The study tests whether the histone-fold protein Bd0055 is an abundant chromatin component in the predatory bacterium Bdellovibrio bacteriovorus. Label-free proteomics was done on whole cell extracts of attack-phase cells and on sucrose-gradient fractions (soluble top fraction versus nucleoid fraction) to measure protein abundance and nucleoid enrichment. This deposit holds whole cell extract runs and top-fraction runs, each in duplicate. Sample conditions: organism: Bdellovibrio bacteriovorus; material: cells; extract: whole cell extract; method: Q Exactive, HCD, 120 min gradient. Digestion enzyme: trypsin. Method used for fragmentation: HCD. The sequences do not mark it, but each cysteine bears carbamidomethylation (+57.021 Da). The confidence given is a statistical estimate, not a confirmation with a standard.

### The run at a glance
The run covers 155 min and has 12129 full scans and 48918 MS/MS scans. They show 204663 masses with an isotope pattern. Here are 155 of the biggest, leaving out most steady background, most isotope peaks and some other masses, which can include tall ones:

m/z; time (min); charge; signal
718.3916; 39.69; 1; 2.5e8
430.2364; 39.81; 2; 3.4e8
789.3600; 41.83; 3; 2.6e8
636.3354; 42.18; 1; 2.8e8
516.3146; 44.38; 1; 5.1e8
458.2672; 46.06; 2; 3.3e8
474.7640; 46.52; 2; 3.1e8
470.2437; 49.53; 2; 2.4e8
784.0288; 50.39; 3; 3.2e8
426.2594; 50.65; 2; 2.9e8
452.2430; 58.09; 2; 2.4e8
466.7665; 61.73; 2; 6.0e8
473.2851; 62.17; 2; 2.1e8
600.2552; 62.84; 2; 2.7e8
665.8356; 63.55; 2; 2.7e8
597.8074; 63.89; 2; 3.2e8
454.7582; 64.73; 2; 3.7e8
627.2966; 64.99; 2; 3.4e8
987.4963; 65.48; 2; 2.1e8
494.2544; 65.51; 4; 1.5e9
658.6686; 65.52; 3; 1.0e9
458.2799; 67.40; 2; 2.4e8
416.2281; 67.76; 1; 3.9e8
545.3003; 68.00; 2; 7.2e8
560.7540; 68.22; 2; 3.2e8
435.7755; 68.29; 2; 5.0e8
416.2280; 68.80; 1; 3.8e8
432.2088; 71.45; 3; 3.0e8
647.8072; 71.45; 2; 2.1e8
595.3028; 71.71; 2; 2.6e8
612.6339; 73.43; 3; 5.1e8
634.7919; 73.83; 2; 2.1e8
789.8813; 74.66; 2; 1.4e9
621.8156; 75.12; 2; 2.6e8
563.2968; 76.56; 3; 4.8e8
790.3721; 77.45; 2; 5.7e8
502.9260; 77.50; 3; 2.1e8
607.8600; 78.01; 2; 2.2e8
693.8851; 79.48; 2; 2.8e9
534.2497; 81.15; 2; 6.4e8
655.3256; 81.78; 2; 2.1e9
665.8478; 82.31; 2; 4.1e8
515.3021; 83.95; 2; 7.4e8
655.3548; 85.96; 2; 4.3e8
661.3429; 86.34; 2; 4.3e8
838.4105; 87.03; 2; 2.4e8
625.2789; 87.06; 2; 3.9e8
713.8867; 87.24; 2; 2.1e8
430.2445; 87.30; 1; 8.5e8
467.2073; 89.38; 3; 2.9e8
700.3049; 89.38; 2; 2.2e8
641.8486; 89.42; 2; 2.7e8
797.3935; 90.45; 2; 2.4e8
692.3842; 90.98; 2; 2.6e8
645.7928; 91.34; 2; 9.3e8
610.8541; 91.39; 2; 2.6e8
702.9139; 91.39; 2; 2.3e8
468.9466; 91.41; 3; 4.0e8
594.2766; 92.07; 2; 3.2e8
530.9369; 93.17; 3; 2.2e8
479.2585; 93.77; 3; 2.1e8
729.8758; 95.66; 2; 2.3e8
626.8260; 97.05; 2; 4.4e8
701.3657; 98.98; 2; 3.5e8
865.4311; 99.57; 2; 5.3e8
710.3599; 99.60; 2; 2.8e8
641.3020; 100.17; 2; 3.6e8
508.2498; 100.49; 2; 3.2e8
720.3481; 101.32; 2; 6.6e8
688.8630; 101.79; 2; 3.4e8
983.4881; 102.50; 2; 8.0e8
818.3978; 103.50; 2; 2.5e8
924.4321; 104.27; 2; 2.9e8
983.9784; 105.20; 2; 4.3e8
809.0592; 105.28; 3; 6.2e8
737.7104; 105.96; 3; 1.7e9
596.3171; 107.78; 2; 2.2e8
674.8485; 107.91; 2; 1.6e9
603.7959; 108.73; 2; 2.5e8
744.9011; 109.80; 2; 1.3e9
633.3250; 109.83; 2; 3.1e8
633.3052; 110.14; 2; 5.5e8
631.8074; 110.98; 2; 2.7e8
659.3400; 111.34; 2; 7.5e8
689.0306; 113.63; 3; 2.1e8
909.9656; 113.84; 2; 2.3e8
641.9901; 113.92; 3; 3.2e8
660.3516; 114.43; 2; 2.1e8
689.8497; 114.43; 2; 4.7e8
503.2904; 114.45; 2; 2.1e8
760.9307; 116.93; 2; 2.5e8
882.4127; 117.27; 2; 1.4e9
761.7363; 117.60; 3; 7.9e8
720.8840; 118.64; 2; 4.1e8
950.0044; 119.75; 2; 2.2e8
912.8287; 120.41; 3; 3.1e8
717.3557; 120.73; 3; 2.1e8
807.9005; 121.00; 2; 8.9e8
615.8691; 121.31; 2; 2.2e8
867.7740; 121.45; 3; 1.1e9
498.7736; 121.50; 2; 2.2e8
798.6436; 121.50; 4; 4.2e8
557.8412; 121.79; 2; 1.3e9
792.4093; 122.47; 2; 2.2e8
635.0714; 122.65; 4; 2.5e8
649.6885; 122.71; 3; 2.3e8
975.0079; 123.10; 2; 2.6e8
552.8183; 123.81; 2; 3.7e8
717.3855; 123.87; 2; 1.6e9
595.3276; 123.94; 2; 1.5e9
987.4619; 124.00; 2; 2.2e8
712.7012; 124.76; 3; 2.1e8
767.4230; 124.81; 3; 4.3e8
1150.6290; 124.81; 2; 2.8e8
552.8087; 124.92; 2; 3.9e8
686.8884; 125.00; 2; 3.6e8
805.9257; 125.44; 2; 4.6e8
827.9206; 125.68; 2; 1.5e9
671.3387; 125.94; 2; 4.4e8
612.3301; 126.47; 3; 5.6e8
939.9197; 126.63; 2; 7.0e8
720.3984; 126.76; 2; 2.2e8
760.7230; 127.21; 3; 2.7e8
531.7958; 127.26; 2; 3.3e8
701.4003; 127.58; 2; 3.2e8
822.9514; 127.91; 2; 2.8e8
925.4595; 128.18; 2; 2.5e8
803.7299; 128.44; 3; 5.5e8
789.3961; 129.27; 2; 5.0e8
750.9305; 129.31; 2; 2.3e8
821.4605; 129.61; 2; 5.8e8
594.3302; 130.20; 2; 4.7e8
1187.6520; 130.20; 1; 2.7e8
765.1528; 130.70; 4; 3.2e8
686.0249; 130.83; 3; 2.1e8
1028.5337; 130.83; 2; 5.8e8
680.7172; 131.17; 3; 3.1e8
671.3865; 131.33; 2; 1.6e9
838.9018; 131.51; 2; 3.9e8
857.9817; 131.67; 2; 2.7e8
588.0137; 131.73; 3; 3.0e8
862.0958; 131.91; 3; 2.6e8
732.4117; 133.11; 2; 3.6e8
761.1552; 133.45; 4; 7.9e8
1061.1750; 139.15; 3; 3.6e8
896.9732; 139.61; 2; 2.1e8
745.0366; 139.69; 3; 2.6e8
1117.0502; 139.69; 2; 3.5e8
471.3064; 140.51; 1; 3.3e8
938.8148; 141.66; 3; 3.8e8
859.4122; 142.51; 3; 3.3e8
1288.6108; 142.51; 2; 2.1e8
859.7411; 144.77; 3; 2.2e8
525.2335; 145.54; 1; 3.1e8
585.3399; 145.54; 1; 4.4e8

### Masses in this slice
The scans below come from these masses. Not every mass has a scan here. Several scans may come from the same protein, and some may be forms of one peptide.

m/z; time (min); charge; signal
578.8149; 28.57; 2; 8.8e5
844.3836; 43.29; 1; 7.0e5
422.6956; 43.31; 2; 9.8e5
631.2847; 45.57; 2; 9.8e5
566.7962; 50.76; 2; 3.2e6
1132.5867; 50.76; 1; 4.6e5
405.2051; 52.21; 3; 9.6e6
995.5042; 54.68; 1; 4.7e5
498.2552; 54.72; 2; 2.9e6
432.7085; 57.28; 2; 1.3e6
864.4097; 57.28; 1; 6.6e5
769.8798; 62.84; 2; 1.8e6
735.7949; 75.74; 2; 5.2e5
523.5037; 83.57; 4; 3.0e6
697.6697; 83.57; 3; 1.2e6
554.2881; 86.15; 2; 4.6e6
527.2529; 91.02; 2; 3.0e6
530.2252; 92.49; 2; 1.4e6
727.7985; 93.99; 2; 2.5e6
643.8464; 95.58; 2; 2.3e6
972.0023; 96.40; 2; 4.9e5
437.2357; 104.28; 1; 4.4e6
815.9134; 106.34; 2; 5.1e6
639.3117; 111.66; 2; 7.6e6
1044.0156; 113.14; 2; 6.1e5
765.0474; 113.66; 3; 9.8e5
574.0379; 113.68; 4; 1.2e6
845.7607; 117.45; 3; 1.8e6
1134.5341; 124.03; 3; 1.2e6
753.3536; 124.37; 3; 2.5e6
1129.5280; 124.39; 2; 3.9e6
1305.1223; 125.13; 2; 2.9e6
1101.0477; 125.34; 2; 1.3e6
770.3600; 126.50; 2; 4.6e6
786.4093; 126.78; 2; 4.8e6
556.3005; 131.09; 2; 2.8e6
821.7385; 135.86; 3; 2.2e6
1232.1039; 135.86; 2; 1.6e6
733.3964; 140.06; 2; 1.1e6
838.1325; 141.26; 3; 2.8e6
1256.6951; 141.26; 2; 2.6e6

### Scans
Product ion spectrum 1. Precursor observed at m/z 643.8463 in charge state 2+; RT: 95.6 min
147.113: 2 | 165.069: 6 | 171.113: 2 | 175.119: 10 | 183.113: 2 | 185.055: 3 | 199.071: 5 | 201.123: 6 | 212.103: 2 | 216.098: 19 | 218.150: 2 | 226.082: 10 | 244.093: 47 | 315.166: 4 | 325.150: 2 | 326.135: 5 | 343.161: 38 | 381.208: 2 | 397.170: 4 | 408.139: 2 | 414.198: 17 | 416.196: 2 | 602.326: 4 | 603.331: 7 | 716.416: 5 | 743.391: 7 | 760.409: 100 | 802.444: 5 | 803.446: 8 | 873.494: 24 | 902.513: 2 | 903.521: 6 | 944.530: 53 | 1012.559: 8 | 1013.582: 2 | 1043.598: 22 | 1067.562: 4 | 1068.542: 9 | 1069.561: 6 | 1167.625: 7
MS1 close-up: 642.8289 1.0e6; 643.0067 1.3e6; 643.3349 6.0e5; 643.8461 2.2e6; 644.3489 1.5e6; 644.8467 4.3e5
Fragment ions:
- 175.119: y1 +R
- 760.409: y7
- 873.494: y8 +L
- 944.530: y9 +A
- 1043.598: y10 +V
- 244.093: b2 +NE
- 343.161: b3 +V
- 414.198: b4 +A
- 226.082: b2-18
- 325.150: b3-18
- 326.135: b3-17
- 397.170: b4-17
- 216.098: a2
- 315.166: a3
- 171.113: int(VA)
- 212.103: int(PN)
- 416.196: int(PNGF)
Proposed peptide: NEVALPNGFVAR
ID confidence: 0.90
Close rivals: none

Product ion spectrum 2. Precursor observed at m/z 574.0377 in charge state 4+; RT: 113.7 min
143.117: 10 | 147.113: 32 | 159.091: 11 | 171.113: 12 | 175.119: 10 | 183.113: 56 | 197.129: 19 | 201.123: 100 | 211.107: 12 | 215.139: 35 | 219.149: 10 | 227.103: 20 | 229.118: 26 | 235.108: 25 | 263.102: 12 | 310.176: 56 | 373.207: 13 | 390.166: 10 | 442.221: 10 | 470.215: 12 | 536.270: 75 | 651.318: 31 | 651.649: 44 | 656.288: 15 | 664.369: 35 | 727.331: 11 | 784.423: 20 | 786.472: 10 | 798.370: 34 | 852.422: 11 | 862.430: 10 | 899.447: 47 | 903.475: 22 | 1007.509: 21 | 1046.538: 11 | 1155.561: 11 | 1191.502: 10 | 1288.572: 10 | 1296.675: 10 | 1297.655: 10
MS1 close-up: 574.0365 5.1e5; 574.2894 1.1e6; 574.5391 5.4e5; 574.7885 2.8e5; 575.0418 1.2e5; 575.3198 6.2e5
Fragment ions:
- 147.113: y1 +K
- 310.176: y2 +Y
- 536.270: y4 +PE
- 664.369: y5 +K
- 1007.509: y8 +DEV
- 651.318: y17^3
- 229.118: b2 +EV
- 211.107: b2-18
- 201.123: a2
- 143.117: int(IG-28)
- 171.113: int(IG)
- 227.103: int(PE)
- 235.108: int(FD-28)
- 263.102: int(FD)
- 390.166: int(PEY)
- 159.091: immonium W
- 651.649: y17^3 M+1
Proposed peptide: EVIGGFAHWAAFDEVKPEYK
ID confidence: 0.90
Close rivals: none

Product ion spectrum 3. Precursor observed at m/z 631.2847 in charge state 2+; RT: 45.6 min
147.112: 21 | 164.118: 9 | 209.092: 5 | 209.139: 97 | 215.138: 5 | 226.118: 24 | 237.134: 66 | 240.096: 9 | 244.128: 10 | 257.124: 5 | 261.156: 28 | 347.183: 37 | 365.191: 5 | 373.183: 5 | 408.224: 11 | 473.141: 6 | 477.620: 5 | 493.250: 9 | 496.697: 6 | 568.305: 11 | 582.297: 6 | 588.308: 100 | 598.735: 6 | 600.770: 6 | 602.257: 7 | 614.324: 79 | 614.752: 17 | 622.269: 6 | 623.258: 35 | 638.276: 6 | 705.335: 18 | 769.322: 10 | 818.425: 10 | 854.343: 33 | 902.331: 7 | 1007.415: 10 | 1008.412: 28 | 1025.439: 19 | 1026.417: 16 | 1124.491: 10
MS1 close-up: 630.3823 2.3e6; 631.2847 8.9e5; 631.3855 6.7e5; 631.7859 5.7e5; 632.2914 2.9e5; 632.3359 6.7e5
Fragment ions:
- 147.112: y1 +K
- 261.156: y2 +N
- 408.224: y3 +F
- 638.276: y5 +DD
- 769.322: y6 +M
- 1025.439: y8 +QQ
- 1124.491: y9 +V
- 237.134: b2 +HV
- 365.191: b3 +Q
- 493.250: b4 +Q
- 854.343: b7 +MDD
- 244.128: y2-17
- 1007.415: y8-18
- 1008.412: y8-17
- 347.183: b3-18
- 209.139: a2
- 257.124: int(QQ)
Proposed peptide: HVQQMDDFNK
ID confidence: 0.99
Close rivals: none

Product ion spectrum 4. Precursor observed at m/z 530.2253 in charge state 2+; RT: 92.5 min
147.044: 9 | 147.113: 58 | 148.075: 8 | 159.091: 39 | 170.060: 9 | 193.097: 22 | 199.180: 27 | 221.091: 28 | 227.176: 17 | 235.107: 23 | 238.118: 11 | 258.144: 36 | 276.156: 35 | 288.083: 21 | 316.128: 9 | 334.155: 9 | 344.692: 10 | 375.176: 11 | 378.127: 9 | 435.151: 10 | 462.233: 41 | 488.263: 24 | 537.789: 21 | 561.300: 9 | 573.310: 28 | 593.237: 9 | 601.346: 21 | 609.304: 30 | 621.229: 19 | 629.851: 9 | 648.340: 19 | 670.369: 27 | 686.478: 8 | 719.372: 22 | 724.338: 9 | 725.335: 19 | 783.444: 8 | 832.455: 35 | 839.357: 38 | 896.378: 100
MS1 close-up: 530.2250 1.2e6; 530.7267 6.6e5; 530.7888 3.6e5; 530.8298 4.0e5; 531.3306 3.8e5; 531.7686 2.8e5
Fragment ions:
- 147.113: y1 +K
- 276.156: y2 +E
- 462.233: y3 +W
- 609.304: y4 +F
- 724.338: y5 +D
- 839.357: y6 +D
- 896.378: y7 +G
- 221.091: b2 +YG
- 258.144: y2-18
- 193.097: a2
- 288.083: int(GDD)
- 316.128: int(WE)
- 334.155: int(FW)
- 378.127: int(DDF)
- 435.151: int(GDDF)
- 159.091: immonium W
Proposed peptide: YGDDFWEK
ID confidence: 0.99
Close rivals: none

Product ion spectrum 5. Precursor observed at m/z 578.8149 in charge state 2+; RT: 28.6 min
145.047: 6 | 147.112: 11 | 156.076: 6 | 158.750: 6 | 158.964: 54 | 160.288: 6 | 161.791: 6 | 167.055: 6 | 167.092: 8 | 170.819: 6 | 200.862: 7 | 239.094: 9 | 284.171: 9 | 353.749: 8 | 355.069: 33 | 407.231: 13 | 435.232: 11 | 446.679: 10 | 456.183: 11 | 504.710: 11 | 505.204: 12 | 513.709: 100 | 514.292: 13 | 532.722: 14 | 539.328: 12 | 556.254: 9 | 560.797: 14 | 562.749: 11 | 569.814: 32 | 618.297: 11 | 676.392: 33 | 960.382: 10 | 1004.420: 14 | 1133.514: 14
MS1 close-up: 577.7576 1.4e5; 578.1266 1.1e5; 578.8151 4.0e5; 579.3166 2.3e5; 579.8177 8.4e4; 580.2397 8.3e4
Fragment ions:
- 147.112: y1 +K
- 284.171: y2 +H
- 539.328: y5 +VVG
- 676.392: y6 +H
- 407.231: y7^2 +H
- 514.292: y9^2 +TL
- 618.297: b5
Proposed peptide: ETLHHVVGHK
ID confidence: 0.99
Close rivals: none

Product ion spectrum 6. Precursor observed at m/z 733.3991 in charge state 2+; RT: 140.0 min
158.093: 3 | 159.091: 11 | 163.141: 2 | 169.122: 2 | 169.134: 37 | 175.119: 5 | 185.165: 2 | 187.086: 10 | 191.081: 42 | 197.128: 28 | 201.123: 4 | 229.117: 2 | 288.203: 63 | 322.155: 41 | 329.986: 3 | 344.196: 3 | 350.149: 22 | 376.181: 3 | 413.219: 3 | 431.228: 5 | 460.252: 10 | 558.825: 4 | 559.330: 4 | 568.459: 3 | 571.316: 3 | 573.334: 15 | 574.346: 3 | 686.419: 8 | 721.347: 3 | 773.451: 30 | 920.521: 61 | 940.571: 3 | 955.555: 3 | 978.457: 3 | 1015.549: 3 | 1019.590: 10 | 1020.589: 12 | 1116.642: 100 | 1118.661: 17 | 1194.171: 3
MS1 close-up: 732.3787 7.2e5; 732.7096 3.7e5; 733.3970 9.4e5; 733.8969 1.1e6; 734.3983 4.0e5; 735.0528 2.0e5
Fragment ions:
- 175.119: y1 +R
- 288.203: y2 +I
- 460.252: y4 +GD
- 573.334: y5 +L
- 686.419: y6 +I
- 773.451: y7 +S
- 920.521: y8 +F
- 1019.590: y9 +V
- 1116.642: y10 +P
- 558.825: y10^2
- 350.149: b2 +YW
- 158.093: y1-17
- 322.155: a2
- 169.134: int(PV-28)
- 197.128: int(PV)
- 201.123: int(SI)
- 229.117: int(DI)
- 344.196: int(PVF)
- 431.228: int(PVFS)
- 159.091: immonium W
- 559.330: y10^2 M+1
- 1020.589: y9 M+1
Proposed peptide: YWPVFSILGDIR
ID confidence: 0.99
Close rivals: none

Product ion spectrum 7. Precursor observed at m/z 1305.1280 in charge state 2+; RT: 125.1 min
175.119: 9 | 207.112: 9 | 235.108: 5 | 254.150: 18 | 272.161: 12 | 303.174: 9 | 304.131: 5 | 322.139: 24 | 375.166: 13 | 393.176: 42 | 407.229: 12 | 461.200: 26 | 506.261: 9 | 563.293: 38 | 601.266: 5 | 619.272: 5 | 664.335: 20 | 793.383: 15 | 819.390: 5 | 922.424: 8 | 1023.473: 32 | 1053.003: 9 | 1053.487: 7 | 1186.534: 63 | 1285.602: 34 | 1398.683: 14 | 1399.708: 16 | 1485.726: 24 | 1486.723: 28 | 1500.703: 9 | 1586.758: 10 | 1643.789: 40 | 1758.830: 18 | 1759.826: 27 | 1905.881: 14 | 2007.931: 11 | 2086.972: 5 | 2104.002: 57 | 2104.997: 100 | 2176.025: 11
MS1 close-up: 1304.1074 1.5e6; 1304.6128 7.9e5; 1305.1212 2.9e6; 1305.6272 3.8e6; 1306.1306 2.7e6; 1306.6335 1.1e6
Fragment ions:
- 175.119: y1 +R
- 303.174: y3 +GA
- 563.293: y5 +PY
- 664.335: y6 +T
- 793.383: y7 +E
- 922.424: y8 +E
- 1186.534: y10 +YT
- 1285.602: y11 +V
- 1398.683: y12 +L
- 1485.726: y13 +S
- 1643.789: y15 +GT
- 1758.830: y16 +D
- 1905.881: y17 +F
- 2104.002: y19 +PT
- 272.161: b3 +ISA
- 506.261: b5 +YA
- 1023.473: b10
- 1586.758: b15
- 2086.972: y19-17
- 254.150: b3-18
- 207.112: int(AY-28)
- 235.108: int(AY)
- 304.131: int(SAY-18)
- 322.139: int(SAY)
- 393.176: int(SAYA)
- 461.200: int(PTFD)
- 619.272: int(PTFDGT)
- 1486.723: y13 M+1
- 1759.826: y16 M+1
- 2104.997: y19 M+1
Proposed peptide: ISAYAPTFDGTSLVYTEETPYGAR
ID confidence: 0.99
Close rivals: none

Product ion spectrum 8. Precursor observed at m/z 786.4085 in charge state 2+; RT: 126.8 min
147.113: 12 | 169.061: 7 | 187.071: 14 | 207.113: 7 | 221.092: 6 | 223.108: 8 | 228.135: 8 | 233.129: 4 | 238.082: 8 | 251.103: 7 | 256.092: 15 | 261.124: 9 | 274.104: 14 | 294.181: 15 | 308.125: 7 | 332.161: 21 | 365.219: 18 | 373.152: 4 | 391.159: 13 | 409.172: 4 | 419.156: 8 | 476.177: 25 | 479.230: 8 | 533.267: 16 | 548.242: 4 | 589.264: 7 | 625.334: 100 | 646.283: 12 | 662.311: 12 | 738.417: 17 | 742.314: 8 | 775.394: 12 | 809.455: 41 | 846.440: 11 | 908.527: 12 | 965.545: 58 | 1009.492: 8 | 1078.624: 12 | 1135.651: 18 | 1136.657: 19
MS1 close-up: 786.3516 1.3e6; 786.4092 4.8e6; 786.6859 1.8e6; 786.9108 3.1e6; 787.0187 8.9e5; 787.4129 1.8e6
Fragment ions:
- 147.113: y1 +K
- 294.181: y2 +F
- 365.219: y3 +A
- 625.334: y5 +PY
- 738.417: y6 +L
- 809.455: y7 +A
- 908.527: y8 +V
- 965.545: y9 +G
- 1078.624: y10 +L
- 1135.651: y11 +G
- 187.071: b2 +EG
- 274.104: b3 +S
- 169.061: b2-18
- 256.092: b3-18
- 419.156: b4-18
- 476.177: b5-18
- 589.264: b6-18
- 646.283: b7-18
- 221.092: int(YG)
- 223.108: int(SY-28)
- 228.135: int(GLG)
- 233.129: int(PY-28)
- 251.103: int(SY)
- 261.124: int(PY)
- 308.125: int(GSY)
- 332.161: int(PYA)
- 479.230: int(PYAF)
- 1136.657: y11 M+1
Proposed peptide: EGSYGLGVALPYAFK
ID confidence: 0.99
Close rivals: none
Probably co-isolated: TQADYYFAMGEAYALEGNSQK (3+, m/z 786.35): y5 533.267, y6 662.311, y7 775.394, y9 1009.492

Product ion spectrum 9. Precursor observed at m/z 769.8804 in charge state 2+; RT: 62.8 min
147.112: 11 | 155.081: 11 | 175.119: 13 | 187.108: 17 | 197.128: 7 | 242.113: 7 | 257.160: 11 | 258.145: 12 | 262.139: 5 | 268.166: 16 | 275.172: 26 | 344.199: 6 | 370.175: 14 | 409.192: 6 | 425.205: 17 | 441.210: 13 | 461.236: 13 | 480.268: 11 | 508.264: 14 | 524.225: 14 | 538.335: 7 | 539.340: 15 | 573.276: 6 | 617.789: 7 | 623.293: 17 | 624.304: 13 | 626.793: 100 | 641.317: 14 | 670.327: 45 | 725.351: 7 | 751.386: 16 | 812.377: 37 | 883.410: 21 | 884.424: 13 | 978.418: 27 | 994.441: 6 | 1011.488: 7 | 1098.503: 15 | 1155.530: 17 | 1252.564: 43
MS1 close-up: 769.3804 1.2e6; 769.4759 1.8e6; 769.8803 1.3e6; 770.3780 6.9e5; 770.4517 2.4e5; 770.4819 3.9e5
Fragment ions:
- 147.112: y1 +K
- 275.172: y2 +Q
- 461.236: y4 +AD
- 624.304: y5 +Y
- 725.351: y6 +T
- 812.377: y7 +S
- 883.410: y8 +A
- 1011.488: y9 +Q
- 1098.503: y10 +S
- 1155.530: y11 +G
- 1252.564: y12 +P
- 626.793: y12^2
- 187.108: b2 +VS
- 257.160: y2-18
- 258.145: y2-17
- 994.441: y9-17
- 617.789: y12-18^2
- 268.166: b3-18
- 155.081: int(PG)
- 197.128: int(VP)
- 242.113: int(PGS)
- 441.210: int(PGSQA)
Proposed peptide: VSVPGSQASTYADQK isolated at M+1
ID confidence: 0.99
Close rivals: none

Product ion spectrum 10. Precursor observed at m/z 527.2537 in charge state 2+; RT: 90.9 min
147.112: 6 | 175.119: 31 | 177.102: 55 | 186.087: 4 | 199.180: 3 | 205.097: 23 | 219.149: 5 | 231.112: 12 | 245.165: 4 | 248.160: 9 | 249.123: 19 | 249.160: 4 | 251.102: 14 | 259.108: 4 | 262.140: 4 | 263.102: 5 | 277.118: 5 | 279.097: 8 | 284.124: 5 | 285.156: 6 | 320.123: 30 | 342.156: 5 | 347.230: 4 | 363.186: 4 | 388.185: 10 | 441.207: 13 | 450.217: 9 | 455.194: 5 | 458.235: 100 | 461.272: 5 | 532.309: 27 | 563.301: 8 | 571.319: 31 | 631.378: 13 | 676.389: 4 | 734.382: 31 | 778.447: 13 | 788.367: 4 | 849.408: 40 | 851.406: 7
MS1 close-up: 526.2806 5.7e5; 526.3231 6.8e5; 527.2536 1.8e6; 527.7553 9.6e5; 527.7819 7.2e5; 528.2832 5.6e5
Fragment ions:
- 175.119: y1 +R
- 458.235: y4 +PAD
- 571.319: y5 +L
- 734.382: y6 +Y
- 849.408: y7 +D
- 205.097: b2 +GF
- 320.123: b3 +D
- 441.207: y4-17
- 177.102: a2
- 251.102: int(DY-28)
- 263.102: int(FD)
- 279.097: int(DY)
- 284.124: int(PAD)
Proposed peptide: GFDYLPADR
ID confidence: 0.99
Close rivals: none
Probably co-isolated: EFFVANVTK (2+, m/z 527.78): y1 147.112, y2 248.160, b2 277.118, y3 347.230, y4 461.272, y5 532.309, y6 631.378, y7 778.447

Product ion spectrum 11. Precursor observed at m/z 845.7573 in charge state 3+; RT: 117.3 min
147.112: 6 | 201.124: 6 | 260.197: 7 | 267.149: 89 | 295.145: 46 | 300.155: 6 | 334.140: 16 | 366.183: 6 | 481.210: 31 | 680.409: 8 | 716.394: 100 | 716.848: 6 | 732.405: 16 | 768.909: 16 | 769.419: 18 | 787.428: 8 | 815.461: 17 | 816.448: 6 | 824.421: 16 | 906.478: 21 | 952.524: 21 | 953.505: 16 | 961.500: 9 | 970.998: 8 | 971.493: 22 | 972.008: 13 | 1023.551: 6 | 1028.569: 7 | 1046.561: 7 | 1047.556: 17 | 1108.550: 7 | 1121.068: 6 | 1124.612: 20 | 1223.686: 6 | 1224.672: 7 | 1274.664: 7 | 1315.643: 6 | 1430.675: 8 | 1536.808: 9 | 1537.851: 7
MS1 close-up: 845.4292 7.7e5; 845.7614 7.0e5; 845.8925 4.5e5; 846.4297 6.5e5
Fragment ions:
- 147.112: y1 +K
- 260.197: y2 +L
- 716.394: y7
- 815.461: y8 +V
- 952.524: y9 +H
- 1023.551: y10 +A
- 1124.612: y11 +T
- 1223.686: y12 +V
- 1536.808: y15 +GQQ
- 768.909: y15^2
- 906.478: y17^2 +FQ
- 970.998: y18^2 +E
- 295.145: b2 +FF
- 366.183: b3 +A
- 481.210: b4 +D
- 824.421: y16-17^2
- 267.149: a2
- 201.124: int(VT)
- 300.155: int(ADI)
- 334.140: int(FAD)
- 971.493: y18^2 M+1
Proposed peptide: FFADIEFQGQQVTAHVPNTGSLK isolated at M+1
ID confidence: 0.55
Close rivals: FFADIEFQ(deam)GQQVTAHVPNTGSLK, 0.15

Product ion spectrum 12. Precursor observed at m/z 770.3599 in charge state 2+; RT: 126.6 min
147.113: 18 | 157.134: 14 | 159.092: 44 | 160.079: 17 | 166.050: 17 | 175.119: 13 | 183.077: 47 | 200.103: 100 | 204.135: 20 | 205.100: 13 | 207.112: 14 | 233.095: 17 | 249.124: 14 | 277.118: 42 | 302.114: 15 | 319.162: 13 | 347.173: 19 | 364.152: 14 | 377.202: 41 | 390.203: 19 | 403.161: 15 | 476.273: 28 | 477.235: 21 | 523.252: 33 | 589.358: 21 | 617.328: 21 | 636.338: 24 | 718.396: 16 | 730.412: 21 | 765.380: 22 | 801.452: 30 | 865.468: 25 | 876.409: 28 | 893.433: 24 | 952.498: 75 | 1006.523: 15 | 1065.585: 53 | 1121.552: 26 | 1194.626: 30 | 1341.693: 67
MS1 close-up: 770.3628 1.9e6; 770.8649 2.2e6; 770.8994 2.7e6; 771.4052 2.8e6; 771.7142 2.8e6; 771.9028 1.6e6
Fragment ions:
- 147.113: y1 +K
- 204.135: y2 +G
- 319.162: y3 +D
- 523.252: y5 +GF
- 636.338: y6 +I
- 765.380: y7 +E
- 893.433: y8 +Q
- 1006.523: y9 +I
- 1121.552: y10 +D
- 233.095: b2 +MT
- 876.409: y8-17
- 205.100: a2
- 403.161: int(TWD)
- 159.092: immonium W
Proposed peptide: MTWDIQEIGFDGK
ID confidence: 0.99
Close rivals: none
Probably co-isolated: AQFELSFEIVTEK (2+, m/z 770.90): b2 200.103, b3 347.173, y3 377.202, y4 476.273, y5 589.358, y6 718.396, y7 865.468, y8 952.498, y9 1065.585, y10 1194.626, y11 1341.693

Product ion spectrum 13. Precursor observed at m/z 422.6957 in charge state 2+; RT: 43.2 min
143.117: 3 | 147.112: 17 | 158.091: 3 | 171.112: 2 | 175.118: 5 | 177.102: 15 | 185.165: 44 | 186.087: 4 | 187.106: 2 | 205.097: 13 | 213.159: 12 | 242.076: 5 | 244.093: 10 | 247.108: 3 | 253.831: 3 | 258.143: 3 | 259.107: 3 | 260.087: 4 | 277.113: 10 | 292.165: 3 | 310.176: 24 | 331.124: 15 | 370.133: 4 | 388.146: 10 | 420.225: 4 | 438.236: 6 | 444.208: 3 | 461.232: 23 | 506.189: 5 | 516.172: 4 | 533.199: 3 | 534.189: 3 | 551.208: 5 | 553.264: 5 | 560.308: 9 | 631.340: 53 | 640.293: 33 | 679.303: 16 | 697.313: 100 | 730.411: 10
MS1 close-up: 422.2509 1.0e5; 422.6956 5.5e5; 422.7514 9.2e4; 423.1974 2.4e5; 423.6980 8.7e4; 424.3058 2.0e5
Fragment ions:
- 147.112: y1 +K
- 310.176: y2 +Y
- 438.236: y3 +Q
- 553.264: y4 +D
- 640.293: y5 +S
- 697.313: y6 +G
- 205.097: b2 +FG
- 292.165: y2-18
- 420.225: y3-18
- 679.303: y6-18
- 177.102: a2
- 242.076: int(GSD-18)
- 244.093: int(DQ)
- 260.087: int(GSD)
- 331.124: int(SDQ)
- 388.146: int(GSDQ)
Proposed peptide: FGSDQYK
ID confidence: 0.99
Close rivals: none

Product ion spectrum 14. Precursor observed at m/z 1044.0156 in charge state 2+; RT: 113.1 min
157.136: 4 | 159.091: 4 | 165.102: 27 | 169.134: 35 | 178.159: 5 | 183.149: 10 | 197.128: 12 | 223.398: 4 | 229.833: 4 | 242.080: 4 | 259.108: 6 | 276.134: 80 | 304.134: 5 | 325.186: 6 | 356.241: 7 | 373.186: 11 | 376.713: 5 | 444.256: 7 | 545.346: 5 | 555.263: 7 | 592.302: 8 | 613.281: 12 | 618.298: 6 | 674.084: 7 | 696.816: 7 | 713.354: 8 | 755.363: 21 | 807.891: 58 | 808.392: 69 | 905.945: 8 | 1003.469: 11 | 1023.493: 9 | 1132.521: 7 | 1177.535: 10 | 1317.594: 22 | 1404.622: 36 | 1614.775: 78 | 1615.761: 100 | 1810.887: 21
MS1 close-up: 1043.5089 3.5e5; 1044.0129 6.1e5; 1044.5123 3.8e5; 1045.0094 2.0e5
Fragment ions:
- 592.302: y6
- 755.363: y7 +Y
- 1003.469: y9 +TF
- 1132.521: y10 +E
- 1317.594: y12 +GQ
- 1404.622: y13 +S
- 1614.775: y15 +PL
- 807.891: y15^2
- 1810.887: y17 +PV
- 905.945: y17^2
- 276.134: b2 +FQ
- 373.186: b3 +P
- 259.108: b2-17
- 169.134: int(PV-28)
- 197.128: int(PV)
- 325.186: int(QPV)
- 808.392: y15^2 M+1
Proposed peptide: FQPVPLSGQETFYTADSAK isolated at M+1
ID confidence: 0.99
Close rivals: none

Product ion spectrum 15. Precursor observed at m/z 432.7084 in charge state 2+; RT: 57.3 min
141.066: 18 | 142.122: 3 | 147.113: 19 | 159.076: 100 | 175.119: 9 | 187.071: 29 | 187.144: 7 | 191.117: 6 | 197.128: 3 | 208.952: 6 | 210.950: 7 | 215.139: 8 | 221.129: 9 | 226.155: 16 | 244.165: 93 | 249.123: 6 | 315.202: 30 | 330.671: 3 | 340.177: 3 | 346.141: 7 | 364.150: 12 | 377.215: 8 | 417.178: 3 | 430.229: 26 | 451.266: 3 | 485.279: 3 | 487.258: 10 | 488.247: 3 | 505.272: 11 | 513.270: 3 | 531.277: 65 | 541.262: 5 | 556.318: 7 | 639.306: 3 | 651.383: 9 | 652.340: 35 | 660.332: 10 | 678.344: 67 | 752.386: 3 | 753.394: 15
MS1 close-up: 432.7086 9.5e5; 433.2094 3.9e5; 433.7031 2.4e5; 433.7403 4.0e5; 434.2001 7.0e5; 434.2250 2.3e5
Fragment ions:
- 147.113: y1 +K
- 244.165: y2 +P
- 315.202: y3 +A
- 430.229: y4 +D
- 531.277: y5 +T
- 678.344: y6 +F
- 187.071: b2 +DA
- 226.155: y2-18
- 513.270: y5-18
- 660.332: y6-18
- 330.671: y6-18^2
- 417.178: b4-18
- 159.076: a2
- 221.129: int(FT-28)
- 249.123: int(FT)
- 346.141: int(FTD-18)
- 364.150: int(FTD)
Proposed peptide: DAFTDAPK
ID confidence: 0.99
Close rivals: none

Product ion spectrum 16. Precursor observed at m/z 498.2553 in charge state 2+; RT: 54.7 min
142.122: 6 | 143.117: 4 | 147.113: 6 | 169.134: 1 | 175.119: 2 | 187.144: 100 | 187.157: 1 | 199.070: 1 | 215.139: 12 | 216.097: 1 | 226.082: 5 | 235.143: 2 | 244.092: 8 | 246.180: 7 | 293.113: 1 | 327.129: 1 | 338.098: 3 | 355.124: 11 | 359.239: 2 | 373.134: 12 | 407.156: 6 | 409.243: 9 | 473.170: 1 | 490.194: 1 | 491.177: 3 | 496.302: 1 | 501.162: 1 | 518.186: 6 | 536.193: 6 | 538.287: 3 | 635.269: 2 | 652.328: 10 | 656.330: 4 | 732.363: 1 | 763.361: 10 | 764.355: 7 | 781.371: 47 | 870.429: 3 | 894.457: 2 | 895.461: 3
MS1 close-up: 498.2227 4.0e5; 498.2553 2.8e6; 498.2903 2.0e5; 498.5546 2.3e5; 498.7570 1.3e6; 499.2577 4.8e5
Fragment ions:
- 147.113: y1 +K
- 246.180: y2 +V
- 409.243: y3 +Y
- 538.287: y4 +E
- 652.328: y5 +N
- 781.371: y6 +E
- 894.457: y7 +I
- 215.139: b2 +TI
- 763.361: y6-18
- 187.144: a2
- 216.097: int(EN-28)
- 226.082: int(EN-18)
- 244.092: int(EN)
- 293.113: int(EY)
- 355.124: int(ENE-18)
- 373.134: int(ENE)
- 536.193: int(ENEY)
Proposed peptide: TIENEYVK
ID confidence: 0.99
Close rivals: none
Probably co-isolated: YNESEDVCHAIR (3+, m/z 498.22): y1 175.119, y3 359.239, b3 407.156, y4 496.302, y5 656.330

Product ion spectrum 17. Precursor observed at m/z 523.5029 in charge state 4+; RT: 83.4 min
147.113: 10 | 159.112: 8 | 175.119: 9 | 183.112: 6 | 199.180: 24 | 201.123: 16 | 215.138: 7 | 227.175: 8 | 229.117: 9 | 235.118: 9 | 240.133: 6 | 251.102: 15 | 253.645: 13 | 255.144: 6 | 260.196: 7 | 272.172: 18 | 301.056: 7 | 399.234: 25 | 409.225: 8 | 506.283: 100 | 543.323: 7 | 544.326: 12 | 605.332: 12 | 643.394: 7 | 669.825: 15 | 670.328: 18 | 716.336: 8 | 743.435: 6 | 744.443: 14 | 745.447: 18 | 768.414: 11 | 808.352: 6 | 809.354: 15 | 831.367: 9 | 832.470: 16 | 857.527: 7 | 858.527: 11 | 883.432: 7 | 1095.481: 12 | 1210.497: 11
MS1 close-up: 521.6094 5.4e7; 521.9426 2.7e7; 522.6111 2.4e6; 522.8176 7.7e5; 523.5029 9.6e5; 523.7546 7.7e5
Fragment ions:
- 175.119: y1 +R
- 272.172: y2 +P
- 409.225: y3 +H
- 506.283: y4 +P
- 253.645: y4^2
- 768.414: y6 +YV
- 883.432: y7 +D
- 229.117: b2 +ID
- 255.144: y2-17
- 201.123: a2
Proposed peptide: IDYSGTHAVYTDYVPHPR
ID confidence: 0.90
Close rivals: none

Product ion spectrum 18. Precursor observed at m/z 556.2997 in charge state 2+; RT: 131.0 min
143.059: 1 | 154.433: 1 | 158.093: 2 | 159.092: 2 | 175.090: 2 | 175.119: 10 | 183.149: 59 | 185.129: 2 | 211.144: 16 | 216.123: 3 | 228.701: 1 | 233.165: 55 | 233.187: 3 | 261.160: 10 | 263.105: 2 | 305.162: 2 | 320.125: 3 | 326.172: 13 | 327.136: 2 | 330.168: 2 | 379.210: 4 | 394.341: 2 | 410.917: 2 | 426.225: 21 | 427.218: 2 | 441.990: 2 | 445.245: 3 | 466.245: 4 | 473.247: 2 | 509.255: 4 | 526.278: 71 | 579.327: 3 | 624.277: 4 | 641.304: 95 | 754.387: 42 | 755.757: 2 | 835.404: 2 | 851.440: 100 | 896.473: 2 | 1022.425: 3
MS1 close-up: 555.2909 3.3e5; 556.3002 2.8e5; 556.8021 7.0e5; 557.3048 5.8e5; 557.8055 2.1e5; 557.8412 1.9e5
Fragment ions:
- 175.119: y1 +R
- 379.210: y3 +GF
- 526.278: y4 +F
- 641.304: y5 +D
- 754.387: y6 +I
- 851.440: y7 +P
- 426.225: y7^2
- 261.160: b2 +FL
- 158.093: y1-17
- 305.162: y2-17
- 509.255: y4-17
- 624.277: y5-17
- 233.165: a2
- 183.149: int(LP-28)
- 211.144: int(LP)
- 263.105: int(DF)
- 320.125: int(DFG)
- 326.172: int(PID)
Proposed peptide: FLPIDFGFR
ID confidence: 0.99
Close rivals: none

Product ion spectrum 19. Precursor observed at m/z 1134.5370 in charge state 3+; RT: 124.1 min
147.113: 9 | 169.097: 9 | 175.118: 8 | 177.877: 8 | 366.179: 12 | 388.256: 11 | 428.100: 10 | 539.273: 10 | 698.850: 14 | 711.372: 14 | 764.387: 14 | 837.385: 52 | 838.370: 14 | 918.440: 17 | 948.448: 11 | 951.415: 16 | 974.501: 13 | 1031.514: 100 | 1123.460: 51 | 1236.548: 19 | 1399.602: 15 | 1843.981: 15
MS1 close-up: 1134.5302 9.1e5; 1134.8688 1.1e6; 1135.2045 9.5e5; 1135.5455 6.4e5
Fragment ions:
- 147.113: y1 +K
- 837.385: y7
- 951.415: y8 +N
- 1123.460: y10 +GD
- 1236.548: y11 +L
- 1399.602: y12 +Y
- 918.440: b9
- 1031.514: b10 +L
- 764.387: b15^2
- 698.850: b14-18^2
- 169.097: int(PA)
Proposed peptide: KAELSSCAALPASQLVDFNYLGDNPSDNYNK
ID confidence: 0.90
Close rivals: none

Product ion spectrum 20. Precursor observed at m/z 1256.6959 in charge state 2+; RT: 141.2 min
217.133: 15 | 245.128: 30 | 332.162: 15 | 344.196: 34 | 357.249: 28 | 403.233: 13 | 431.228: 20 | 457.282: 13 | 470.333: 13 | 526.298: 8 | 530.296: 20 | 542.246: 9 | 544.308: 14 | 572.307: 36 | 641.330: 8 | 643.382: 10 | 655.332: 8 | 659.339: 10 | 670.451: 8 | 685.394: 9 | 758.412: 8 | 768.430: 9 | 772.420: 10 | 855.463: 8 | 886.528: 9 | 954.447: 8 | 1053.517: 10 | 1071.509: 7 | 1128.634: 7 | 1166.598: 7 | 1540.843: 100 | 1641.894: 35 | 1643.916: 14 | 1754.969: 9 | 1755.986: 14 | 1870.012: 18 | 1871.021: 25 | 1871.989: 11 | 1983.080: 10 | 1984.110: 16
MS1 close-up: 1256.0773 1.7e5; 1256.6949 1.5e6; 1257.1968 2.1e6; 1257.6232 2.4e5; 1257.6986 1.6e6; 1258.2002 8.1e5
Fragment ions:
- 357.249: y3 +PLK
- 470.333: y4 +L
- 670.451: y6 +TV
- 886.528: y8 +SE
- 1128.634: y10 +EL
- 1540.843: y14
- 1641.894: y15 +T
- 1754.969: y16 +L
- 1870.012: y17 +D
- 1983.080: y18 +L
- 431.228: b4
- 530.296: b5 +V
- 643.382: b6 +L
- 758.412: b7 +D
- 403.233: a4
- 217.133: int(PF-28)
- 245.128: int(PF)
- 332.162: int(SPF)
- 344.196: int(PFV)
- 457.282: int(PFVL)
- 542.246: int(PESVE)
- 572.307: int(PFVLD)
- 655.332: int(PESVEL)
- 685.394: int(PFVLDL)
- 1755.986: y16 M+1
- 1871.021: y17 M+1
Proposed peptide: VSPFVLDLTPESVELSETVLPLK
ID confidence: 0.99
Close rivals: none

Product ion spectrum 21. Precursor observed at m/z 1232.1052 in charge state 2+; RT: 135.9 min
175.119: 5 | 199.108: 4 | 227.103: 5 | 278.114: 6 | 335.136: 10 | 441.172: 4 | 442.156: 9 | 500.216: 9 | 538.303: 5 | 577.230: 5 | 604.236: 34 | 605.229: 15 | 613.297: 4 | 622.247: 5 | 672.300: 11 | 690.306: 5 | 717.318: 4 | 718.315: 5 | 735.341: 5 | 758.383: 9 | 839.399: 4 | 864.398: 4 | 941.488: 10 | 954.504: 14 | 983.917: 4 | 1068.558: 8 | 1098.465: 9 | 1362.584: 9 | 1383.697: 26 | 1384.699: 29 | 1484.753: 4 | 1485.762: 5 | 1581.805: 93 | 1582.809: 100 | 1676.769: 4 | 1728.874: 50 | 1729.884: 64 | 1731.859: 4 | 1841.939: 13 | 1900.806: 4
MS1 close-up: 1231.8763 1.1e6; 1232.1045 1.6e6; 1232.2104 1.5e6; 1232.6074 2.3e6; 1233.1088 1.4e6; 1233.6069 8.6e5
Fragment ions:
- 175.119: y1 +R
- 538.303: y4 +IYS
- 758.383: y6 +GY
- 954.504: y8 +PV
- 1068.558: y9 +N
- 1383.697: y12 +PAF
- 1484.753: y13 +T
- 1581.805: y14 +P
- 1728.874: y15 +F
- 622.247: b6
- 441.172: b5-18
- 442.156: b5-17
- 604.236: b6-18
- 717.318: b7-18
- 864.398: b8-18
- 199.108: int(PT)
- 278.114: int(NY)
- 335.136: int(GNY)
- 1384.699: y12 M+1
- 1485.762: y13 M+1
- 1582.809: y14 M+1
- 1729.884: y15 M+1
Proposed peptide: EGTGNYIFPTPAFNPVGYIYSR
ID confidence: 0.90
Close rivals: none

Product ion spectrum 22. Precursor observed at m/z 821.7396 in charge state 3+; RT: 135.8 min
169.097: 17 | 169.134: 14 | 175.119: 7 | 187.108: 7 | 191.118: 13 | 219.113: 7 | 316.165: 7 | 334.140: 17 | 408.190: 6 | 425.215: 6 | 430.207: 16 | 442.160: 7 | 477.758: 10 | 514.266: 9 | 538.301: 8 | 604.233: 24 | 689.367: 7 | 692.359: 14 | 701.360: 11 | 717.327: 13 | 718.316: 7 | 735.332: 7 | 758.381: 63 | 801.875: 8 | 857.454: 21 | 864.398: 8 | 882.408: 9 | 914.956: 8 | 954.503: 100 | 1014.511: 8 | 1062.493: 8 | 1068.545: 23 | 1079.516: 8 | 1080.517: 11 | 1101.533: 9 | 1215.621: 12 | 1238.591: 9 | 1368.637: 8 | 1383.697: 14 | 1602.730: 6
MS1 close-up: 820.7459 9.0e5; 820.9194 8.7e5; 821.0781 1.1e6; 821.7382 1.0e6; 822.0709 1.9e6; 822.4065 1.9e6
The same neutral mass as scan 21, at another charge and at about the same time. The peaks in common include that scan's y1, y4, y6, y8, y9 and y12.
Fragment ions:
- 175.119: y1 +R
- 425.215: y3 +YS
- 538.301: y4 +I
- 701.360: y5 +Y
- 758.381: y6 +G
- 857.454: y7 +V
- 954.503: y8 +P
- 477.758: y8^2
- 1068.545: y9 +N
- 1215.621: y10 +F
- 1383.697: y12 +PA
- 692.359: y12^2
- 735.332: b7
- 882.408: b8 +F
- 1080.517: b10 +PT
- 408.190: y3-17
- 442.160: b5-17
- 604.233: b6-18
- 717.327: b7-18
- 718.316: b7-17
- 864.398: b8-18
- 1062.493: b10-18
- 169.097: int(PA)
- 191.118: int(AF-28)
- 219.113: int(AF)
- 316.165: int(PAF)
- 430.207: int(PAFN)
- 514.266: int(PTPAF)
Proposed peptide: EGTGNYIFPTPAFNPVGYIYSR
ID confidence: 0.99
Close rivals: none

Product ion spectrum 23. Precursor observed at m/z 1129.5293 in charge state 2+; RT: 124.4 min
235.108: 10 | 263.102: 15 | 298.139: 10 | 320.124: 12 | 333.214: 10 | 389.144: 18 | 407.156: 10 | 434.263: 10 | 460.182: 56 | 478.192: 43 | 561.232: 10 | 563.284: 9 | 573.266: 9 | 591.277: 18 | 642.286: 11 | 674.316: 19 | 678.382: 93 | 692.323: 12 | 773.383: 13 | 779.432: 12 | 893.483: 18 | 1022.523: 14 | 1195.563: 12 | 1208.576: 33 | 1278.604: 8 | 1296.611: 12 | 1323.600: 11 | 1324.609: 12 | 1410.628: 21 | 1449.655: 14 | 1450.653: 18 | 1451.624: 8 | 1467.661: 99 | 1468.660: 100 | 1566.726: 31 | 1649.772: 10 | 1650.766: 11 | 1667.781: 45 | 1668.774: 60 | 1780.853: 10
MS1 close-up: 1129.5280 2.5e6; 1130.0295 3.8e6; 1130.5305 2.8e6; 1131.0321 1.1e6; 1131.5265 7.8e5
Fragment ions:
- 333.214: y3 +SVK
- 434.263: y4 +T
- 678.382: y6 +PF
- 779.432: y7 +T
- 893.483: y8 +N
- 1022.523: y9 +E
- 1208.576: y11 +GE
- 1323.600: y12 +D
- 1410.628: y13 +S
- 1467.661: y14 +G
- 1566.726: y15 +V
- 1667.781: y16 +T
- 1780.853: y17 +I
- 263.102: b2 +DF
- 320.124: b3 +G
- 407.156: b4 +S
- 478.192: b5 +A
- 591.277: b6 +I
- 692.323: b7 +T
- 1449.655: y14-18
- 1649.772: y16-18
- 1650.766: y16-17
- 389.144: b4-18
- 460.182: b5-18
- 573.266: b6-18
- 674.316: b7-18
- 773.383: b8-18
- 235.108: a2
- 563.284: a6
- 1324.609: y12 M+1
- 1450.653: y14-18 M+1
- 1468.660: y14 M+1
- 1668.774: y16 M+1
Proposed peptide: DFGSAITVGSDGEENTPFTSVK
ID confidence: 0.99
Close rivals: none

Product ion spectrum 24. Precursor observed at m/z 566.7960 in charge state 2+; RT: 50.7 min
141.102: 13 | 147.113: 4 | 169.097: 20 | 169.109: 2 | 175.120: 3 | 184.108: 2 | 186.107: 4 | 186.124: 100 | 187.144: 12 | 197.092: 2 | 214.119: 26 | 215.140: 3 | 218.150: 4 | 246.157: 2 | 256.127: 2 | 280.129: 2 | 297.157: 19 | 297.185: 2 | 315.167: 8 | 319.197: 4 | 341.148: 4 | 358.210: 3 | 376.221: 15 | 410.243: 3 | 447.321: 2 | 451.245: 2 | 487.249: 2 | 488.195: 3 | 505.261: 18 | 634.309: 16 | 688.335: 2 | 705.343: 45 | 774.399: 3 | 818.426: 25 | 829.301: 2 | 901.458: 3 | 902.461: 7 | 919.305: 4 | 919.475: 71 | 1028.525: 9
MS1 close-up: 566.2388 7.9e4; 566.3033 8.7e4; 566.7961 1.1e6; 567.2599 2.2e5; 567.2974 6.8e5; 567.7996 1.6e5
Fragment ions:
- 147.113: y1 +K
- 218.150: y2 +A
- 319.197: y3 +T
- 376.221: y4 +G
- 505.261: y5 +E
- 634.309: y6 +E
- 705.343: y7 +A
- 818.426: y8 +L
- 919.475: y9 +T
- 214.119: b2 +NV
- 315.167: b3 +T
- 358.210: y4-18
- 487.249: y5-18
- 901.458: y9-18
- 197.092: b2-17
- 297.157: b3-18
- 410.243: b4-18
- 186.124: a2
- 187.144: int(TL-28)
- 215.140: int(TL)
Proposed peptide: NVTLAEEGTAK
ID confidence: 0.99
Close rivals: none

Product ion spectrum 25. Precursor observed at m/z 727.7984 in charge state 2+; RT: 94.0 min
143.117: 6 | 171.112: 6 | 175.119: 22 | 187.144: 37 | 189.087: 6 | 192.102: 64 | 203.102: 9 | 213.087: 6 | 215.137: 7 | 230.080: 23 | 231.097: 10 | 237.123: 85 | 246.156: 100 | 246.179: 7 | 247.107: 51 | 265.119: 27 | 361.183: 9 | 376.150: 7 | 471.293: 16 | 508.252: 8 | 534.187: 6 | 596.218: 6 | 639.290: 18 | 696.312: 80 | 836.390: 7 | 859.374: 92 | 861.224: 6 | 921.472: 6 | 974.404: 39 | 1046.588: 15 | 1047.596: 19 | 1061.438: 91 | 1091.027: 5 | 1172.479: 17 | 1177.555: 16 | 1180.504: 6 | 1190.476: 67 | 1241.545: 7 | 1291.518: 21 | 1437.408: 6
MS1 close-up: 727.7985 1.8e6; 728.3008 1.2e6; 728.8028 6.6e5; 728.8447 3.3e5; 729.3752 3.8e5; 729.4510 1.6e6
Fragment ions:
- 175.119: y1 +R
- 246.156: y2 +A
- 361.183: y3 +D
- 508.252: y4 +F
- 639.290: y5 +M
- 696.312: y6 +G
- 859.374: y7 +Y
- 974.404: y8 +D
- 1061.438: y9 +S
- 1190.476: y10 +E
- 1291.518: y11 +T
- 265.119: b2 +YT
- 596.218: b5 +ESD
- 1172.479: y10-18
- 247.107: b2-18
- 376.150: b3-18
- 237.123: a2
- 203.102: int(TE-28)
- 213.087: int(TE-18)
- 231.097: int(TE)
Proposed peptide: YTESDYGMFDAR
ID confidence: 0.99
Close rivals: none

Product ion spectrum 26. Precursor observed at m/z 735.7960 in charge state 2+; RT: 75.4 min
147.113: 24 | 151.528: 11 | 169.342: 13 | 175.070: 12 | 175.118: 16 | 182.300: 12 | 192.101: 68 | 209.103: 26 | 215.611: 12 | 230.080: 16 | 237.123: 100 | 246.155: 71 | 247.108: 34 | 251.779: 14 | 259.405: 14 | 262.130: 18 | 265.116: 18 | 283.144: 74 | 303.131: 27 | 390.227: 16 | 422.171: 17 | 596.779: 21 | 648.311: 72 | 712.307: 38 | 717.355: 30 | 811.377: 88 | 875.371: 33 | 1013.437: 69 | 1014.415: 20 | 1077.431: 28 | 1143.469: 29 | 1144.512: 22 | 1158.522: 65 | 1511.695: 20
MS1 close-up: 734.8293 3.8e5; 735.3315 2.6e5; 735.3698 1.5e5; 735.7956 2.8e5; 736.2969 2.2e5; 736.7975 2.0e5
Relative to scan 25, the neutral mass is about 16.00 Da heavier. Recurring here: that scan's b2, y1 and y2. Moved by the same mass: scan 25's y6 to 712.307, y7 to 875.371, y9 to 1077.431.
Fragment ions:
- 175.118: y1 +R
- 246.155: y2 +A
- 712.307: y6
- 875.371: y7 +Y
- 1077.431: y9 +SD
- 265.116: b2 +YT
- 648.311: y6-64
- 811.377: y7-64
- 1013.437: y9-64
- 247.108: b2-18
- 237.123: a2
Proposed peptide: YTESDYGM(ox)FDAR
ID confidence: 0.99
Close rivals: none

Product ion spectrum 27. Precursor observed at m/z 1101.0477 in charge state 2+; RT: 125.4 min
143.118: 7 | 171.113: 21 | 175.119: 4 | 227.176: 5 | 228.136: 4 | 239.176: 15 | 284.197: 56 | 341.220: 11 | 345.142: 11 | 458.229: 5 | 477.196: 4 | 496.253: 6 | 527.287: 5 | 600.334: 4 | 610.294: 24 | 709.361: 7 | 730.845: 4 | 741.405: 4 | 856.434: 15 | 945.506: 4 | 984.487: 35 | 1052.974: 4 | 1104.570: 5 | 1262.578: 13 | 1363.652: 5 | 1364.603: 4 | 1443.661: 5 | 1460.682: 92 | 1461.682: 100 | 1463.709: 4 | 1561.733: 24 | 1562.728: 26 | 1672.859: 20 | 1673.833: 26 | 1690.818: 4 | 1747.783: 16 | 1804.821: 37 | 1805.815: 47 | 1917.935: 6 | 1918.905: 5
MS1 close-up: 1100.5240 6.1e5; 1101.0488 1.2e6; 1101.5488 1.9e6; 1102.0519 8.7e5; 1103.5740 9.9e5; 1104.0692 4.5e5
Fragment ions:
- 175.119: y1 +R
- 496.253: y4 +GTY
- 610.294: y5 +N
- 709.361: y6 +V
- 856.434: y7 +F
- 984.487: y8 +Q
- 1262.578: y10 +YD
- 1460.682: y12 +PT
- 730.845: y12^2
- 1561.733: y13 +T
- 1747.783: y15 +GE
- 1804.821: y16 +G
- 171.113: b2 +GI
- 284.197: b3 +L
- 741.405: b8
- 1443.661: y12-17
- 143.118: a2
- 227.176: int(IL)
- 228.136: int(LGG)
- 341.220: int(LLGG)
- 345.142: int(GGET)
- 477.196: int(PTYD)
- 1461.682: y12 M+1
- 1562.728: y13 M+1
- 1805.815: y16 M+1
Proposed peptide: GILLGGETPTYDQFVNGTYR
ID confidence: 0.99
Close rivals: none

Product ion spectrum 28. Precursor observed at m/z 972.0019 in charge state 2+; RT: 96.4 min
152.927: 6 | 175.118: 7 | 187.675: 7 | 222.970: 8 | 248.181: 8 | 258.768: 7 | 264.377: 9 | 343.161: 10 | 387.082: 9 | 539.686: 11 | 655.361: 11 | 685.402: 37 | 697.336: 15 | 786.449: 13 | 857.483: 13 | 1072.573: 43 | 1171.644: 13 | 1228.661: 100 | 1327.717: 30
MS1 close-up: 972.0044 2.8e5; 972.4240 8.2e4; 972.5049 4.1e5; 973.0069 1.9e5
Fragment ions:
- 175.118: y1 +R
- 685.402: y6
- 786.449: y7 +T
- 857.483: y8 +A
- 1072.573: y10 +NT
- 1171.644: y11 +V
- 1228.661: y12 +G
- 1327.717: y13 +V
- 343.161: b4
- 655.361: y13-18^2
- 697.336: b7-18
Proposed peptide: SPTGSWVGVNTATPNTVVR
ID confidence: 0.99
Close rivals: none

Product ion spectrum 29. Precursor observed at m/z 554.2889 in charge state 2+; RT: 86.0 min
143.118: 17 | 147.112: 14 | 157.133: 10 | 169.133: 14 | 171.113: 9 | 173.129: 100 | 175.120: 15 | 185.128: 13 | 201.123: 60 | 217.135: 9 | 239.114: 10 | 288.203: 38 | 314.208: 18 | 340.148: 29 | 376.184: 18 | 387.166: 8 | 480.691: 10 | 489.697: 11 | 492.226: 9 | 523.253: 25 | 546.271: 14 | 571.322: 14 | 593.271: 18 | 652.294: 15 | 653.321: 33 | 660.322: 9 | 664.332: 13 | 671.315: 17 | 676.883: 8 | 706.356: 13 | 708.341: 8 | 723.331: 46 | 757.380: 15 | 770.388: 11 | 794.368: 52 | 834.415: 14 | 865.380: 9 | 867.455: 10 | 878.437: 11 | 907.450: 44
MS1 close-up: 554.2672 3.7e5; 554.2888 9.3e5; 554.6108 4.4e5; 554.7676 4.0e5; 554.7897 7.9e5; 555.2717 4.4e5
Fragment ions:
- 147.112: y1 +K
- 376.184: y3 +ND
- 523.253: y4 +F
- 652.294: y5 +E
- 723.331: y6 +A
- 794.368: y7 +A
- 907.450: y8 +L
- 201.123: b2 +SI
- 314.208: b3 +L
- 173.129: a2
- 157.133: int(LA-28)
- 185.128: int(LA)
Proposed peptide: SILAAEFNDK
ID confidence: 0.99
Close rivals: none

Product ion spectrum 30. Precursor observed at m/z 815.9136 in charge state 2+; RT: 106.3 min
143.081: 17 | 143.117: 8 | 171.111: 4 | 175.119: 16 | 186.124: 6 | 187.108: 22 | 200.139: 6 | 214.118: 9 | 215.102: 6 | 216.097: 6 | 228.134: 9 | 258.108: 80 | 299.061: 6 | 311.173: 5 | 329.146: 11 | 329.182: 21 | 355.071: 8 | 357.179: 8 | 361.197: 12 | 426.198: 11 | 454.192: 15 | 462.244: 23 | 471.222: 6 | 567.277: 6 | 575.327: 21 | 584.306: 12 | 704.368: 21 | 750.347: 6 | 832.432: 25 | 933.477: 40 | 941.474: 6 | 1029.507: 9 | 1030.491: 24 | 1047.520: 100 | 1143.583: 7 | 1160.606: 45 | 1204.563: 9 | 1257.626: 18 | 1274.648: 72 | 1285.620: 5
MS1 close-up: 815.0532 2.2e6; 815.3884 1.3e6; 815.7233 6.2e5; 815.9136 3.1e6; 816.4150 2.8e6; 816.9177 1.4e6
Fragment ions:
- 175.119: y1 +R
- 361.197: y2 +W
- 462.244: y3 +T
- 575.327: y4 +L
- 704.368: y5 +E
- 832.432: y6 +Q
- 933.477: y7 +T
- 1047.520: y8 +N
- 1160.606: y9 +L
- 1274.648: y10 +N
- 143.081: b2 +AA
- 258.108: b3 +D
- 357.179: b4 +V
- 471.222: b5 +N
- 584.306: b6 +L
- 1029.507: y8-18
- 1030.491: y8-17
- 1143.583: y9-17
- 1257.626: y10-17
- 454.192: b5-17
- 567.277: b6-17
- 329.182: a4
- 186.124: int(VN-28)
- 187.108: int(DV-28)
- 200.139: int(NL-28)
- 214.118: int(VN)
- 215.102: int(DV)
- 216.097: int(NT)
- 228.134: int(NL)
- 329.146: int(DVN)
Proposed peptide: AADVNLNTQELTWR
ID confidence: 0.99
Close rivals: none

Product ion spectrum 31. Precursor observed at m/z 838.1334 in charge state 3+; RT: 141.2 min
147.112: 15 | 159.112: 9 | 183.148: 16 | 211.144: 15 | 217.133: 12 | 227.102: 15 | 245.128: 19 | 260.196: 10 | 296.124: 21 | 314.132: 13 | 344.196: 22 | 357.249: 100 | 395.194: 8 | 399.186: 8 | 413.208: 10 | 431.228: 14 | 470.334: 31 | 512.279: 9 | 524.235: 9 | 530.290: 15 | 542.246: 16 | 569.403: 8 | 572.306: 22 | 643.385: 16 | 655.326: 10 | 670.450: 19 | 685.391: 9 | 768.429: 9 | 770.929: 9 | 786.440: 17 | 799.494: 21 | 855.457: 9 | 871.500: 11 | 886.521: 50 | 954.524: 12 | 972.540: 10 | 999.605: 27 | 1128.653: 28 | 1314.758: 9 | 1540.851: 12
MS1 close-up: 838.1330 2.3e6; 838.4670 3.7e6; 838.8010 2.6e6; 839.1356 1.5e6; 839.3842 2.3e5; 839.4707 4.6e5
Same neutral mass as scan 20, in a different charge state and at about the same time. Recurring here: scan 20's b5, b6, y3, y4, y6, y8, y10 and y14.
Fragment ions:
- 147.112: y1 +K
- 260.196: y2 +L
- 357.249: y3 +P
- 470.334: y4 +L
- 569.403: y5 +V
- 670.450: y6 +T
- 799.494: y7 +E
- 886.521: y8 +S
- 999.605: y9 +L
- 1128.653: y10 +E
- 1314.758: y12 +SV
- 1540.851: y14 +PE
- 770.929: y14^2
- 431.228: b4
- 530.290: b5 +V
- 643.385: b6 +L
- 871.500: b8 +DL
- 972.540: b9 +T
- 512.279: b5-18
- 954.524: b9-18
- 159.112: a2
- 183.148: int(LP-28)
- 211.144: int(LP)
- 217.133: int(PF-28)
- 227.102: int(PE)
- 245.128: int(PF)
- 296.124: int(PES-18)
- 314.132: int(PES)
- 344.196: int(PFV)
- 542.246: int(PESVE)
- 572.306: int(PFVLD)
- 655.326: int(PESVEL)
- 685.391: int(PFVLDL)
Proposed peptide: VSPFVLDLTPESVELSETVLPLK
ID confidence: 0.99
Close rivals: none

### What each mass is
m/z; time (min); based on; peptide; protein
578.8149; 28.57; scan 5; ETLHHVVGHK; sfsA
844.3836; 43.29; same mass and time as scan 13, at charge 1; FGSDQYK; Uncharacterized protein (Q6MN17)
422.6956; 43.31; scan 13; FGSDQYK; Uncharacterized protein (Q6MN17)
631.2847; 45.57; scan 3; HVQQMDDFNK; Uncharacterized protein (Q6MN17)
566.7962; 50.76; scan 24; NVTLAEEGTAK; sfsA
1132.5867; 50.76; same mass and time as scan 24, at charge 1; NVTLAEEGTAK; sfsA
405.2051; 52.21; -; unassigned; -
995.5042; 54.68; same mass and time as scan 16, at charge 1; TIENEYVK; Uncharacterized protein (Q6MN17)
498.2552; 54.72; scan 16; TIENEYVK; Uncharacterized protein (Q6MN17)
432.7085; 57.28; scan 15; DAFTDAPK; Uncharacterized protein (Q6MN17)
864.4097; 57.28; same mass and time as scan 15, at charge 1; DAFTDAPK; Uncharacterized protein (Q6MN17)
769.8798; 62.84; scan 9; VSVPGSQASTYADQK isolated at M+1; Uncharacterized protein (Q6MN17)
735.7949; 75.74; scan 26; YTESDYGM(ox)FDAR; Uncharacterized protein (Q6MN17)
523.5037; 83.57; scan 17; IDYSGTHAVYTDYVPHPR; Uncharacterized protein (Q6MN17)
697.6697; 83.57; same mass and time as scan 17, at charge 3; IDYSGTHAVYTDYVPHPR; Uncharacterized protein (Q6MN17)
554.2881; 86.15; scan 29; SILAAEFNDK; Uncharacterized protein (Q6MN17)
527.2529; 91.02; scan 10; GFDYLPADR; Uncharacterized protein (Q6MN17)
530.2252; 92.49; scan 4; YGDDFWEK; Uncharacterized protein (Q6MN17)
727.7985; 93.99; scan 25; YTESDYGMFDAR; Uncharacterized protein (Q6MN17)
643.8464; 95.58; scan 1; NEVALPNGFVAR; Uncharacterized protein (Q6MN17)
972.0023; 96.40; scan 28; SPTGSWVGVNTATPNTVVR; sfsA
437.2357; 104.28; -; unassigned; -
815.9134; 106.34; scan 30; AADVNLNTQELTWR; Uncharacterized protein (Q6MN17)
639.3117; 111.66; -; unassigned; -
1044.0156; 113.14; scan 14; FQPVPLSGQETFYTADSAK isolated at M+1; Uncharacterized protein (Q6MN17)
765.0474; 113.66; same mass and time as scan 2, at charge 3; EVIGGFAHWAAFDEVKPEYK; sfsA
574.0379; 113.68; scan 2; EVIGGFAHWAAFDEVKPEYK; sfsA
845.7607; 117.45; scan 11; FFADIEFQGQQVTAHVPNTGSLK isolated at M+1 (uncertain); sfsA, if the peptide is right
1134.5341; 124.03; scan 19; KAELSSCAALPASQLVDFNYLGDNPSDNYNK; Uncharacterized protein (Q6MN17)
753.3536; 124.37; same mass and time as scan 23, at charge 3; DFGSAITVGSDGEENTPFTSVK; Uncharacterized protein (Q6MN17)
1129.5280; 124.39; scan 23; DFGSAITVGSDGEENTPFTSVK; Uncharacterized protein (Q6MN17)
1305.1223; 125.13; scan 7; ISAYAPTFDGTSLVYTEETPYGAR; Uncharacterized protein (Q6MN17)
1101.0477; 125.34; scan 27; GILLGGETPTYDQFVNGTYR; Uncharacterized protein (Q6MN17)
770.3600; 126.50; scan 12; MTWDIQEIGFDGK; Uncharacterized protein (Q6MN17)
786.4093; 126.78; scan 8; EGSYGLGVALPYAFK; Uncharacterized protein (Q6MN17)
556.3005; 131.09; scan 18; FLPIDFGFR; Uncharacterized protein (Q6MN17)
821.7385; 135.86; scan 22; EGTGNYIFPTPAFNPVGYIYSR; Uncharacterized protein (Q6MN17)
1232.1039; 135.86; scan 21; EGTGNYIFPTPAFNPVGYIYSR; Uncharacterized protein (Q6MN17)
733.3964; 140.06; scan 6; YWPVFSILGDIR; Uncharacterized protein (Q6MN17)
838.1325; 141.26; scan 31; VSPFVLDLTPESVELSETVLPLK; sfsA
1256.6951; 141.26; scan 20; VSPFVLDLTPESVELSETVLPLK; sfsA

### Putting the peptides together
- Scans 1, 3, 4, 6, 7, 8, 9, 10, 12, 13, 14, 15, 16, 17, 18, 19, 21, 22, 23, 25, 26, 27, 29 and 30: 22 peptides of Uncharacterized protein (Bd1448, Q6MN17). These scans cover residues 37-44, 87-98, 131-140, 196-215, 236-243, 287-294, 346-363, 402-424, 465-471, 521-544, 547-608, 635-656, 662-673, 676-704, 731-745, 818-848 and 912-920 of its 943 residues.
- Scans 2, 5, 20, 24, 28 and 31: 5 peptides of Sugar fermentation stimulation protein homolog (sfsA, P61662). These scans cover residues 71-99, 101-120, 146-156 and 220-242 of its 243 residues. Scan 11 may belong here too.